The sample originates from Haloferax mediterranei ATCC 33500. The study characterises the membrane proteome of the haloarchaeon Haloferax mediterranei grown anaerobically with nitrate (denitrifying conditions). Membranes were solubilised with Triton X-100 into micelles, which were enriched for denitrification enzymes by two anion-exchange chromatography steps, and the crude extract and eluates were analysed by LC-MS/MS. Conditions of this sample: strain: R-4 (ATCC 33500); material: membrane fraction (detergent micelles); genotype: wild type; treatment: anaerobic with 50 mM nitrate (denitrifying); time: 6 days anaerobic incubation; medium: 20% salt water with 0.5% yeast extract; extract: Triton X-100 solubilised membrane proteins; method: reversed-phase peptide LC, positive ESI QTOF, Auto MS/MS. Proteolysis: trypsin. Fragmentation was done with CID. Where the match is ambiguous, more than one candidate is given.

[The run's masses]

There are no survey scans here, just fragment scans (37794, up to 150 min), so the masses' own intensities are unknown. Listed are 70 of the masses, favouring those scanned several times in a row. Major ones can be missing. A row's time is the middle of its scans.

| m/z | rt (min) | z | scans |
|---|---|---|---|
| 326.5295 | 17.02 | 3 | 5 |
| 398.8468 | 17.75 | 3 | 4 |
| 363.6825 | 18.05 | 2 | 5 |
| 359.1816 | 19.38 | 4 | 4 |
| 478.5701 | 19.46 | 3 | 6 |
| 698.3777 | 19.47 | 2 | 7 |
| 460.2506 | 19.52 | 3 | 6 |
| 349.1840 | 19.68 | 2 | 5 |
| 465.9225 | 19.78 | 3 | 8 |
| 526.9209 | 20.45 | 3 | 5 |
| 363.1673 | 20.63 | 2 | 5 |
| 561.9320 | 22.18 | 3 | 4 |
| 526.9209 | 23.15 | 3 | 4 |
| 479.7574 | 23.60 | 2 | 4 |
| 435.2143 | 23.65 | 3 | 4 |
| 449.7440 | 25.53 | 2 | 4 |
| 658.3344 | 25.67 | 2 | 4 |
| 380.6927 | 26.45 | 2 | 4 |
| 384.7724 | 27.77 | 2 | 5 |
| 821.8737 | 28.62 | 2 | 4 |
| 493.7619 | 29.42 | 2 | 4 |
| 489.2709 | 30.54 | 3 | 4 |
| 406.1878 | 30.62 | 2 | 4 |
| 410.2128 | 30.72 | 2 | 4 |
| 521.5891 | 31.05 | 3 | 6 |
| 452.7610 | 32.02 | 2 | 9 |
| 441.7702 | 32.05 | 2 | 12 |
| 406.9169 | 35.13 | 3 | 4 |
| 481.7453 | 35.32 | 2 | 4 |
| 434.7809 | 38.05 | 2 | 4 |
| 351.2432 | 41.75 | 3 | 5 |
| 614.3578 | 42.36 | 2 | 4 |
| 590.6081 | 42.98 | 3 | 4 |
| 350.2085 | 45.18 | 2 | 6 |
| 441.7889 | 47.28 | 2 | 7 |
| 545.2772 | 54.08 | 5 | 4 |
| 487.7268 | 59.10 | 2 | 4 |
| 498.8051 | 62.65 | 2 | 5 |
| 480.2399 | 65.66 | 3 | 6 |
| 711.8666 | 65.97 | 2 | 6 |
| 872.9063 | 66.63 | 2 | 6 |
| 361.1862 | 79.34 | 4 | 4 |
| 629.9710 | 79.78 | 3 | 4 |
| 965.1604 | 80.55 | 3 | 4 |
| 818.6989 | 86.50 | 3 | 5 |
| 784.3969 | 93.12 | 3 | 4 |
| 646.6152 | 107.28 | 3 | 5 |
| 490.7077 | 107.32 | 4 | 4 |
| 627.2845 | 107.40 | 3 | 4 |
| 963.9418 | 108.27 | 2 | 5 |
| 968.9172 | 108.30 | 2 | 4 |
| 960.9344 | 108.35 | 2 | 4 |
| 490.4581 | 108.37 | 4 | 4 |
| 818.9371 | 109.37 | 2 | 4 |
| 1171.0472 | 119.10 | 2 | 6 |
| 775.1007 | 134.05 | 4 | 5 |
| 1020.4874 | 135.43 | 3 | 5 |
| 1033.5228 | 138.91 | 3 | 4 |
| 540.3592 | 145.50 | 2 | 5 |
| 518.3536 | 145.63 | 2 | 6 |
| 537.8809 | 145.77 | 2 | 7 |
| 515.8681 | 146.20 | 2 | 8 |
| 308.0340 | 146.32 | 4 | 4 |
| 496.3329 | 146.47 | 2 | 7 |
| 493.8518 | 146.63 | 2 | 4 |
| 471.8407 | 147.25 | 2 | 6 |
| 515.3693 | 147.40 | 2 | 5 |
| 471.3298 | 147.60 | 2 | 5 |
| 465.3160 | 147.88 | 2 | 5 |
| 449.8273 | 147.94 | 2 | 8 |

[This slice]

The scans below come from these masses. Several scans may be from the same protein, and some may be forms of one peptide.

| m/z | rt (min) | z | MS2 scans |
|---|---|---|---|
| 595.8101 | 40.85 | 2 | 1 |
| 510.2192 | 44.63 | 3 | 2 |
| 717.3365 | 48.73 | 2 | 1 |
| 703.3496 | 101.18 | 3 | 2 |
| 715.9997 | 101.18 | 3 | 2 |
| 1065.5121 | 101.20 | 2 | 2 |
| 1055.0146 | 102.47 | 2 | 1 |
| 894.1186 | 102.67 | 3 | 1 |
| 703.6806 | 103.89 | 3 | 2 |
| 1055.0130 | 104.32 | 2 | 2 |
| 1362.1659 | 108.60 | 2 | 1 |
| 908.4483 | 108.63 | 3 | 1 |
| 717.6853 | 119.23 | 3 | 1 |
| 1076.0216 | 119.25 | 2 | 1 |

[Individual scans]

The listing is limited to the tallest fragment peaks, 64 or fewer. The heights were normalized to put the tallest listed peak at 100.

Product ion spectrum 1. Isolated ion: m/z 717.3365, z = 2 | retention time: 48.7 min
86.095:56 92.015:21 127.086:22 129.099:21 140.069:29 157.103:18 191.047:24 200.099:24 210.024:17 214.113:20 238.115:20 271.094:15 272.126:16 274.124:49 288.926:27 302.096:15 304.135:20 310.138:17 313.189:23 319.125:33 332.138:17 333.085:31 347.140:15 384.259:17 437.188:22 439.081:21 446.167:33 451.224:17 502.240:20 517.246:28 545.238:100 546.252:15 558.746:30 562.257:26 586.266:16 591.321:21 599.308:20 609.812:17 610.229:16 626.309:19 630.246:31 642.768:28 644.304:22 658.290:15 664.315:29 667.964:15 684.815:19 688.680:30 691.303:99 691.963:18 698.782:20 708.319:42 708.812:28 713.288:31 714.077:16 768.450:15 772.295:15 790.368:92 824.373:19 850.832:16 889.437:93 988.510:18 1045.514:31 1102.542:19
Ion assignments: Imm-L/I (86.095), a2 (191.047), int CLG (274.124), a3 (304.135), int GGVV (313.189), b5 (446.167), a6 (517.246), b6 (545.238), y5 (562.257), y12-H2O²⁺ (599.308), b7-H2O (626.309), b7 (644.304), y6 (691.303), p-NH3²⁺ (708.812), y7 (790.368), y8 (889.437), y9 (988.510), y10 (1045.514), y11 (1102.542)
First choice: DCLGGVVVEGENSR (almost certain, 99%)

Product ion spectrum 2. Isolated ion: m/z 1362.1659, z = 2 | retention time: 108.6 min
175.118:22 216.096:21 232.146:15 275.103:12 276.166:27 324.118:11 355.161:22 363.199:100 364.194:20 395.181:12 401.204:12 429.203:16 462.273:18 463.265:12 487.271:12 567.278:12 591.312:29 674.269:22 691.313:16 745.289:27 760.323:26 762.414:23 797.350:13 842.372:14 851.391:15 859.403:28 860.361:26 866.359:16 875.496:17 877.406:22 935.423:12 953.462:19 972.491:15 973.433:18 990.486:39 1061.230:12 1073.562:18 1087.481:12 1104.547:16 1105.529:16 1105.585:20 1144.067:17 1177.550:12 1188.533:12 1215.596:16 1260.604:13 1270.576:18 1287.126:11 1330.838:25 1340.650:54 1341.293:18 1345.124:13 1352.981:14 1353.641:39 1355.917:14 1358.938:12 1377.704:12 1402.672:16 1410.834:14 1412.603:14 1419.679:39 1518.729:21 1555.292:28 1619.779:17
Ion assignments: y1 (175.118), y2 (276.166), y3 (363.199), b4 (429.203), y4 (462.273), y5 (591.312), b6-NH3 (674.269), b6 (691.313), b7-H2O (760.323), y6 (762.414), b8-H2O (859.403), b8-NH3 (860.361), y7 (875.496), b8 (877.406), b9-H2O (972.491), b9 (990.486), b10 (1104.547), b11-NH3 (1188.533), y10-H2O (1215.596), p-NH3²⁺ (1353.641), y11-NH3 (1402.672), y11 (1419.679), y12 (1518.729), b14 (1619.779)
First choice: VNNTFDSVLNTVWEDNLK(carb)EVSTR (highly likely, 90%)

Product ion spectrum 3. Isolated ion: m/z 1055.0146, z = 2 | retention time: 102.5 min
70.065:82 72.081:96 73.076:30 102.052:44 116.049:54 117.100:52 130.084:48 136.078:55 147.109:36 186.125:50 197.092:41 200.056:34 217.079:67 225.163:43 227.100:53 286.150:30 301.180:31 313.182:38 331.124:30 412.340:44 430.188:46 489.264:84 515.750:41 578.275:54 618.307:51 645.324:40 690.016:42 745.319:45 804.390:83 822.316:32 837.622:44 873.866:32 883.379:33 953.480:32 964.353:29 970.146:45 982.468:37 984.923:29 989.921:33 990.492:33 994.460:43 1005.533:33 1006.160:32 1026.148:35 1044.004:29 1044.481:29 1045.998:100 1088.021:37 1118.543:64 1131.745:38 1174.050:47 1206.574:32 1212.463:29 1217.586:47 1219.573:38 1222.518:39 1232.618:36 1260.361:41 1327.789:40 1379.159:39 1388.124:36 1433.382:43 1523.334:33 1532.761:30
Ion assignments: Imm-V (72.081), y1-NH3 (130.084), a2 (186.125), b2-NH3 (197.092), int NN(deam)T (331.124), b4 (430.188), y4 (489.264), y5 (618.307), y6 (804.390), p-H2O²⁺ (1045.998), y9 (1118.543), b11 (1206.574), y13 (1532.761)
First choice: VNN(deam)TFDSVLNTVWEDNLK (about even, 50%); VN(deam)NTFDSVLNTVWEDNLK (less likely, 35%)

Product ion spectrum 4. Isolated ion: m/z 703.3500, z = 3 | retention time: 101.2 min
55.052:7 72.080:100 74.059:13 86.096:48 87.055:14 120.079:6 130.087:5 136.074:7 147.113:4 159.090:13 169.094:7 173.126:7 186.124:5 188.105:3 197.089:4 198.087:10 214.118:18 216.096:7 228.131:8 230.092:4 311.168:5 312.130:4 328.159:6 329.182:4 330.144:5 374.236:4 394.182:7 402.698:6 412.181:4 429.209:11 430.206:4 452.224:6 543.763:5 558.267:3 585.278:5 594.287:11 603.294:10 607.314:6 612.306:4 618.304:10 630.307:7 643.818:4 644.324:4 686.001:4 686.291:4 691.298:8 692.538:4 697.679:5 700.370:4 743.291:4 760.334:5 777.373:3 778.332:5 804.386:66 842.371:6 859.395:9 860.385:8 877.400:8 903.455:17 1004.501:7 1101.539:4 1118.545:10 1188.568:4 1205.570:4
Compared with scan 2, this peptide measures about 615.29 Da lighter. Recurring here: scan 2's b4, b6 and b8. Shifted by that mass: that scan's y11 to 804.386 (y6 here), y12 to 903.455 (y7 here).
Ion assignments: Imm-V (72.080), y1²⁺ (74.059), Imm-L/I (86.096), Imm-N (87.055), Imm-F (120.079), y1-NH3 (130.087), y1 (147.113), Imm-W (159.090), a2 (186.124), b2-NH3 (197.089), int NT-H2O (198.087), b2 (214.118), int NT (216.096), int LN (228.131), int LNT-H2O (311.168), b3 (328.159), int LNT (329.182), y3 (374.236), y6-NH3²⁺ (394.182), y6²⁺ (402.698), b4-NH3 (412.181), b4 (429.209), y7²⁺ (452.224), b5-H2O (558.267), y10-H2O²⁺ (607.314), y5 (618.304), b6 (691.298), p-NH3³⁺ (697.679), y12-H2O²⁺ (700.370), b7-H2O (760.334), b7 (778.332), y6 (804.386), b8-H2O (859.395), b8-NH3 (860.385), b8 (877.400), y7 (903.455), y8 (1004.501), y9-NH3 (1101.539), y9 (1118.545), b11-NH3 (1188.568), b11 (1205.570)
First choice: VNNTFDSVLNTVWEDNLK (almost certain, 99%)

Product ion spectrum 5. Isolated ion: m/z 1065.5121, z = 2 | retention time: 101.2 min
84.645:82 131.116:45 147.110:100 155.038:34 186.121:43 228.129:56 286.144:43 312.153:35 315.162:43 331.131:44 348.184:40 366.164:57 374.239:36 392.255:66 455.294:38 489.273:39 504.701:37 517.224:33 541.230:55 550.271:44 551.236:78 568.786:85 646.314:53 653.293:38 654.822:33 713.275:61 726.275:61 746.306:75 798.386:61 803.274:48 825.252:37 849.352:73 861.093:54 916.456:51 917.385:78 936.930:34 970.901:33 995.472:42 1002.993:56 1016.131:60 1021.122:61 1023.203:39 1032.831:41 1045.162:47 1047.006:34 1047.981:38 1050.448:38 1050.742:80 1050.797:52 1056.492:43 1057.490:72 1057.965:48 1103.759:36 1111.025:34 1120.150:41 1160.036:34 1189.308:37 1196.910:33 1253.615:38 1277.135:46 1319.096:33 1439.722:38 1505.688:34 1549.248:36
Ion assignments: a2 (186.121), y3 (374.239), y4 (489.273), p-H2O²⁺ (1056.492), y10 (1253.615), y12 (1439.722)
First choice: VNNTFDSVLNTVWEDNLK, carrying a sodium ion in place of a proton (+21.982 Da) at an undetermined site (about even, 40%)

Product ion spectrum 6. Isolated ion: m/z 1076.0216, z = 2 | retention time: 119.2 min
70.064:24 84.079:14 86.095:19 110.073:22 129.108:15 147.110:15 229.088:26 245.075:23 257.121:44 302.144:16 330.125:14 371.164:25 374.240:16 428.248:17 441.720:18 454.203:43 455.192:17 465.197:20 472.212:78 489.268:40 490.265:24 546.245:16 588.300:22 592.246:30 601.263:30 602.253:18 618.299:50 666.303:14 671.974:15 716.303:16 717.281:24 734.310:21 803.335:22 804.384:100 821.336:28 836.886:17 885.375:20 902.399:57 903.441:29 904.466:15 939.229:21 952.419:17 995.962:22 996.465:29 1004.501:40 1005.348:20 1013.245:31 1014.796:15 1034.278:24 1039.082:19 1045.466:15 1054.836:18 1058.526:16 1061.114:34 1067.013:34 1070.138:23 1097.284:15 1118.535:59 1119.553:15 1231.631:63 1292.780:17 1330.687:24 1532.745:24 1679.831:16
Relative to scan 4, the neutral mass is about 43.00 Da heavier. Recurring here: scan 4's y1, y3, y5, y6, y7, y8 and y9. Shifted by that mass: that scan's b2 to 257.121, b3 to 371.164, b4 to 472.212, b6 to 734.310, b7 to 821.336.
Ion assignments: Imm-K-NH3 (84.079), Imm-L/I (86.095), y1 (147.110), int ED (245.075), b2 (257.121), b3 (371.164), y3 (374.240), int VLNT (428.248), b4-H2O (454.203), b4-NH3 (455.192), b4 (472.212), y4 (489.268), b5-H2O (601.263), b5-NH3 (602.253), y5 (618.299), b6-H2O (716.303), b6-NH3 (717.281), b6 (734.310), b7-H2O (803.335), y6 (804.384), b7 (821.336), b8-H2O (902.399), y7 (903.441), y17-H2O²⁺ (995.962), y17-NH3²⁺ (996.465), y8 (1004.501), p-H2O²⁺ (1067.013), y9 (1118.535), y10 (1231.631), y11 (1330.687), y13 (1532.745), y14 (1679.831)
First choice: (carb)-VNNTFDSVLNTVWEDNLK (highly likely, 85%)

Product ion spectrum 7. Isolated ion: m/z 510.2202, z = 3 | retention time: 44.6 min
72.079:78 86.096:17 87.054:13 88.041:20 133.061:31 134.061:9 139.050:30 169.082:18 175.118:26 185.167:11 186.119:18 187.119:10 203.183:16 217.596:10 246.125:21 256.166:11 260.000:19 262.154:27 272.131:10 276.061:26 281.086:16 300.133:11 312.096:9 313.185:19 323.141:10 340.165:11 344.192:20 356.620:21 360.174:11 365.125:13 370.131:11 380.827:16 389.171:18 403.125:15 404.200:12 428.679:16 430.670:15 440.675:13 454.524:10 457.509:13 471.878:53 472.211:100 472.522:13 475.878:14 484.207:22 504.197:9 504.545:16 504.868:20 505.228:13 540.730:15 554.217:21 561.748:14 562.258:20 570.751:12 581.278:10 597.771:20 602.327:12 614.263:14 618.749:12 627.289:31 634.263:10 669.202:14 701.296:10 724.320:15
Ion assignments: Imm-V (72.079), Imm-L/I (86.096), Imm-N (87.054), a1 (88.041), y1 (175.118), y2 (262.154), b2 (276.061), int GGVV (313.185), y6-NH3²⁺ (356.620), y6²⁺ (365.125), p-NH3³⁺ (504.545), y4 (505.228), y11-H2O²⁺ (561.748), y5 (562.258), y11²⁺ (570.751), y12²⁺ (627.289)
First choice: DC(cam)LGGVVVEGENSR, carrying a potassium ion in place of a proton (+37.956 Da) at an undetermined site (highly likely, 90%)

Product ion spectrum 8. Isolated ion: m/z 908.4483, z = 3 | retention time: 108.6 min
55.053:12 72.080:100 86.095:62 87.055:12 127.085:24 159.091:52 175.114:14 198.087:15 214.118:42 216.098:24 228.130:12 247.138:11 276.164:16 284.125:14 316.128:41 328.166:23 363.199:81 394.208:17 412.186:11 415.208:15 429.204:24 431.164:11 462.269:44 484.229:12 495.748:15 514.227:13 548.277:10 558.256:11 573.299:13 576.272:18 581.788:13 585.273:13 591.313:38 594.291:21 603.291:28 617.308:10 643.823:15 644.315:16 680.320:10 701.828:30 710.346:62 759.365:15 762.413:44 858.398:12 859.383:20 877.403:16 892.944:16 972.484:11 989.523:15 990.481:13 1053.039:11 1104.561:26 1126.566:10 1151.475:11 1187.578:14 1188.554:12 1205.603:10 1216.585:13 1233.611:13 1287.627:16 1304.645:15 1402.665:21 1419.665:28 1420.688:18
The same neutral mass as scan 2, in a different charge state and at about the same time. Shared peaks include that scan's b8, b9, y2, y3, y4, y5, y6 and y11.
Ion assignments: Imm-V (72.080), Imm-L/I (86.095), Imm-N (87.055), Imm-W (159.091), int NT-H2O (198.087), b2 (214.118), int NT (216.098), y2 (276.164), int WE (316.128), b3 (328.166), y3 (363.199), b4-NH3 (412.186), b4 (429.204), y4 (462.269), b5-H2O (558.256), y5-H2O (573.299), b5 (576.272), y5 (591.313), y10²⁺ (617.308), y11-NH3²⁺ (701.828), y11²⁺ (710.346), y6 (762.413), b8-H2O (859.383), b8 (877.403), b9-H2O (972.484), y8 (989.523), b9 (990.481), y9 (1104.561), b11-H2O (1187.578), b11-NH3 (1188.554), b11 (1205.603), y10-NH3 (1216.585), y10 (1233.611), b12-NH3 (1287.627), b12 (1304.645), y11-NH3 (1402.665), y11 (1419.665)
First choice: VNNTFDSVLNTVWEDNLK(carb)EVSTR (highly likely, 90%)

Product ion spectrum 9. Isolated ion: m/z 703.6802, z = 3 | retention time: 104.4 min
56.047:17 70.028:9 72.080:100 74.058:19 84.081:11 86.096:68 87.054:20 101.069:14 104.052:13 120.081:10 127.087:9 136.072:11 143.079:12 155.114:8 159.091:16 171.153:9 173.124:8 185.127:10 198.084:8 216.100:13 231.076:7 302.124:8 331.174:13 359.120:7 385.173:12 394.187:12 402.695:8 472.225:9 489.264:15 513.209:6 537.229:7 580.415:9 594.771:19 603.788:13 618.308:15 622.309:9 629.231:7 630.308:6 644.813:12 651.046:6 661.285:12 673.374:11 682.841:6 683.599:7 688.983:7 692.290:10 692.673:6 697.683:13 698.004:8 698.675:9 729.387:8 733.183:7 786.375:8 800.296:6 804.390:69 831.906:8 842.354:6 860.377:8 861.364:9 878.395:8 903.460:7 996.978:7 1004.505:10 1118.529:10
Against scan 4, the neutral mass is about 0.99 Da heavier. Recurring here: scan 4's y5, y6, y6²⁺, y7, y8 and y9. Shifted by that mass: that scan's b6 to 692.290, b8 to 878.395.
Ion assignments: Imm-V (72.080), Imm-K-NH3 (84.081), Imm-L/I (86.096), Imm-N (87.054), Imm-F (120.081), Imm-W (159.091), int NT (216.100), int EDN (359.120), y6-NH3²⁺ (394.187), y6²⁺ (402.695), y4 (489.264), y5 (618.308), b6 (692.290), p-H2O³⁺ (697.683), p-NH3³⁺ (698.004), y6-H2O (786.375), y6 (804.390), y14-NH3²⁺ (831.906), b8-H2O (860.377), b8-NH3 (861.364), b8 (878.395), y7 (903.460), y17-NH3²⁺ (996.978), y8 (1004.505), y9 (1118.529)
First choice: VN(deam)NTFDSVLNTVWEDNLK (about even, 55%); VNN(deam)TFDSVLNTVWEDNLK (less likely, 30%)

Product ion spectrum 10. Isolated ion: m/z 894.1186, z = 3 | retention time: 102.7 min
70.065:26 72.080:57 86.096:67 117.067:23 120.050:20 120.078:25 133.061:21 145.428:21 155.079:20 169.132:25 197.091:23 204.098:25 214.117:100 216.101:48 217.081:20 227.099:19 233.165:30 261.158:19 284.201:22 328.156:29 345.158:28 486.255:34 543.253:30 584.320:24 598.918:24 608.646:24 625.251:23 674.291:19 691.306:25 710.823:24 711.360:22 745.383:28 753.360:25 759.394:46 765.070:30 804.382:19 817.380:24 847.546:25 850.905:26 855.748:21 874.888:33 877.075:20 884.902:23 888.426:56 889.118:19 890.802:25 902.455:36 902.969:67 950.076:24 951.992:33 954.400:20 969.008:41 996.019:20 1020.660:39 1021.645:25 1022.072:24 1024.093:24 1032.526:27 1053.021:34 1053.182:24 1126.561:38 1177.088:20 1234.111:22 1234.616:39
Against scan 4, this peptide measures about 572.31 Da heavier. Shared peaks include that scan's b2, b3 and b6.
Ion assignments: Imm-V (72.080), Imm-L/I (86.096), Imm-F (120.078), b2-NH3 (197.091), b2 (214.117), b3 (328.156), b6-NH3 (674.291), b6 (691.306), p-NH3³⁺ (888.426), y15²⁺ (902.455), y16²⁺ (951.992), y18²⁺ (1053.021), y19²⁺ (1126.561), y20²⁺ (1177.088), y21²⁺ (1234.111), y21²⁺+i (1234.616)
First choice: VNNTFDSVLNTVWEDNLKEVSTR (highly likely, 90%)

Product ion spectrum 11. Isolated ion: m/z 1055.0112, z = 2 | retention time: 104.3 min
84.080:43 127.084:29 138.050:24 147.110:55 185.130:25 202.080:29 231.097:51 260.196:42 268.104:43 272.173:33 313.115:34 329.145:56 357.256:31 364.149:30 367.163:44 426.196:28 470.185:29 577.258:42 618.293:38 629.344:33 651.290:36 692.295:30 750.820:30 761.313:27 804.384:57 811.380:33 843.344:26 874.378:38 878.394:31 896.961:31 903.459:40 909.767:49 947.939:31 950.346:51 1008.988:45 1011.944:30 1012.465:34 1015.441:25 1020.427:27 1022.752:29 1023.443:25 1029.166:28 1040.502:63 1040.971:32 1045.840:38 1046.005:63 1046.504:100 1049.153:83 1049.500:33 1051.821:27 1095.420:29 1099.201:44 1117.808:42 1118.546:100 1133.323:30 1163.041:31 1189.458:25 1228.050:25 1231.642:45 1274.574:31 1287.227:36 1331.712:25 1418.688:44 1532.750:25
Against scan 4, the neutral mass is about 0.98 Da heavier. Shared peaks include scan 4's y1, y6, y7 and y9. Moved by the same mass: that scan's b3 to 329.145, b8 to 878.394.
Ion assignments: Imm-K-NH3 (84.080), y1 (147.110), y2 (260.196), b3 (329.145), int TFD (364.149), b5 (577.258), b6 (692.295), b7-H2O (761.313), y6 (804.384), b8 (878.394), y7 (903.459), p-H2O²⁺ (1046.005), p-NH3²⁺ (1046.504), y9 (1118.546), y10 (1231.642), y13 (1532.750)
First choice: VN(deam)NTFDSVLNTVWEDNLK (about even, 60%); VNN(deam)TFDSVLNTVWEDNLK (about even, 40%)

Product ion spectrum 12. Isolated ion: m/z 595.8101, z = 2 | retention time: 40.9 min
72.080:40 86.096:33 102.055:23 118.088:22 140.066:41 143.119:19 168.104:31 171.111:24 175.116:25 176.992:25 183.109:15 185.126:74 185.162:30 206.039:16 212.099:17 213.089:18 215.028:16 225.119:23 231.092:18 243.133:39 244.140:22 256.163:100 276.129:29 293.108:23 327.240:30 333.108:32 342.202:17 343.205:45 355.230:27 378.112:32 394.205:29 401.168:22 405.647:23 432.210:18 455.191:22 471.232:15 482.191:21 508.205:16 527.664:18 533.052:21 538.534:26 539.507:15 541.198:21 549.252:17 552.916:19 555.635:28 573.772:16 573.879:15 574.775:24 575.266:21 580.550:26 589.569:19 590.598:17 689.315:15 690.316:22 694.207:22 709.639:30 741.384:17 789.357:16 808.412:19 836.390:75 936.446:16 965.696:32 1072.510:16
Ion assignments: Imm-V (72.080), Imm-L/I (86.096), Imm-E (102.055), y1 (175.116), b2 (185.126), b3 (256.163), b4 (355.230), y3 (432.210), y5 (689.315), b7-H2O (741.384), y6 (836.390)
First choice: IAAVFQEQER (almost certain, 99%)

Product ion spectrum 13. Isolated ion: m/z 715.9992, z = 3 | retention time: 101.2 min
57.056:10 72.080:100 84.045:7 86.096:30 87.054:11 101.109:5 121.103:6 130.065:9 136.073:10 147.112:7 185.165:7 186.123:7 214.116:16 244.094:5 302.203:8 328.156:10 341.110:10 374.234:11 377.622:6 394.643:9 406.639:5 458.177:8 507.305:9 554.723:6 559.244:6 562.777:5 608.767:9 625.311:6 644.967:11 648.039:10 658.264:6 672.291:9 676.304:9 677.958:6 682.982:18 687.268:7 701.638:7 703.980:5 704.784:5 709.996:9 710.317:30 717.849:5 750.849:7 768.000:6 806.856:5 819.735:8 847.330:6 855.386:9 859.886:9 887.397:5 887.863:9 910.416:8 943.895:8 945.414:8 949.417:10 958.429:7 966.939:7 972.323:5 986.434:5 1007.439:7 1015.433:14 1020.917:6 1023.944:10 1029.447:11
Ion assignments: -
First choice: none found

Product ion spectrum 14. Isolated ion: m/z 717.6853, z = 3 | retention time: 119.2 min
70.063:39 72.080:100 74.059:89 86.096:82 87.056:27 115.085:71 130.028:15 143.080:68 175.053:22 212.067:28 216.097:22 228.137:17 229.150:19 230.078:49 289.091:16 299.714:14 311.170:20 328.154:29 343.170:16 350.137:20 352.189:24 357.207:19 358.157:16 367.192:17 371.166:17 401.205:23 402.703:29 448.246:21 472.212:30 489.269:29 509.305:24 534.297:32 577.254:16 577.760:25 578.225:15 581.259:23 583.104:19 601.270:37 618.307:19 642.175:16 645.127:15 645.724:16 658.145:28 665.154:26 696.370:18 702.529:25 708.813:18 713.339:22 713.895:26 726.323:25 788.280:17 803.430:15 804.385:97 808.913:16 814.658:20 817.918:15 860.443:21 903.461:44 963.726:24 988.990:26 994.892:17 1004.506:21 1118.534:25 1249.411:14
The same neutral mass as scan 6, in a different charge state and at about the same time. The peaks in common include scan 6's b3, b4, y4, y5, y6, y7, y8 and y9.
Ion assignments: Imm-V (72.080), y1²⁺ (74.059), Imm-L/I (86.096), Imm-N (87.056), a1 (115.085), b1 (143.080), int NT (216.097), int DN (230.078), a3 (343.170), y3-NH3 (357.207), b3 (371.166), y6²⁺ (402.703), b4 (472.212), y4 (489.269), b5-H2O (601.270), y5 (618.307), y6 (804.385), y7 (903.461), y8 (1004.506), y9 (1118.534)
First choice: (carb)-VNNTFDSVLNTVWEDNLK (highly likely, 90%)

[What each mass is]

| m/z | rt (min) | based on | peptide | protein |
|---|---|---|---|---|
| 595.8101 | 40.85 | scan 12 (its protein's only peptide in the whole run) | IAAVFQEQER | ABC transporter substrate-binding protein (I3RB93) (rests on one peptide) |
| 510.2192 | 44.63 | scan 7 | DC(cam)LGGVVVEGENSR, carrying a potassium ion in place of a proton (+37.956 Da) at an undetermined site | atpE |
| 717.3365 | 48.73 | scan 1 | DCLGGVVVEGENSR | atpE |
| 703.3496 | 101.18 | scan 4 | VNNTFDSVLNTVWEDNLK | atpE |
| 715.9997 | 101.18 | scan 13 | not assigned | - |
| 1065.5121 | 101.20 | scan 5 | VNNTFDSVLNTVWEDNLK and a sodium ion in place of a proton (+21.982 Da), position not fixed by the fragments (only a guess) | atpE, if the peptide is right |
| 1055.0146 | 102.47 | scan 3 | VNN(deam)TFDSVLNTVWEDNLK (site uncertain) | atpE |
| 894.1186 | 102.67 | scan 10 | VNNTFDSVLNTVWEDNLKEVSTR | atpE |
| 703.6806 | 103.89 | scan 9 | VN(deam)NTFDSVLNTVWEDNLK (site uncertain) | atpE |
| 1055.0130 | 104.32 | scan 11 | VN(deam)NTFDSVLNTVWEDNLK (site uncertain) | atpE |
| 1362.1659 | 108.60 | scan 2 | VNNTFDSVLNTVWEDNLK(carb)EVSTR | atpE |
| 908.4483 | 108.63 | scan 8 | VNNTFDSVLNTVWEDNLK(carb)EVSTR | atpE |
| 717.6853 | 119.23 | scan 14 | (carb)-VNNTFDSVLNTVWEDNLK | atpE |
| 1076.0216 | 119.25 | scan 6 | (carb)-VNNTFDSVLNTVWEDNLK | atpE |

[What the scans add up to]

- Scans 1, 2, 3, 4, 6, 7, 8, 9, 10, 11 and 14: 3 peptides of A-type ATP synthase subunit E (atpE, I3R1C8). These scans cover residues 151-164 and 167-189 of its 194 residues. Scan 5 may belong here too.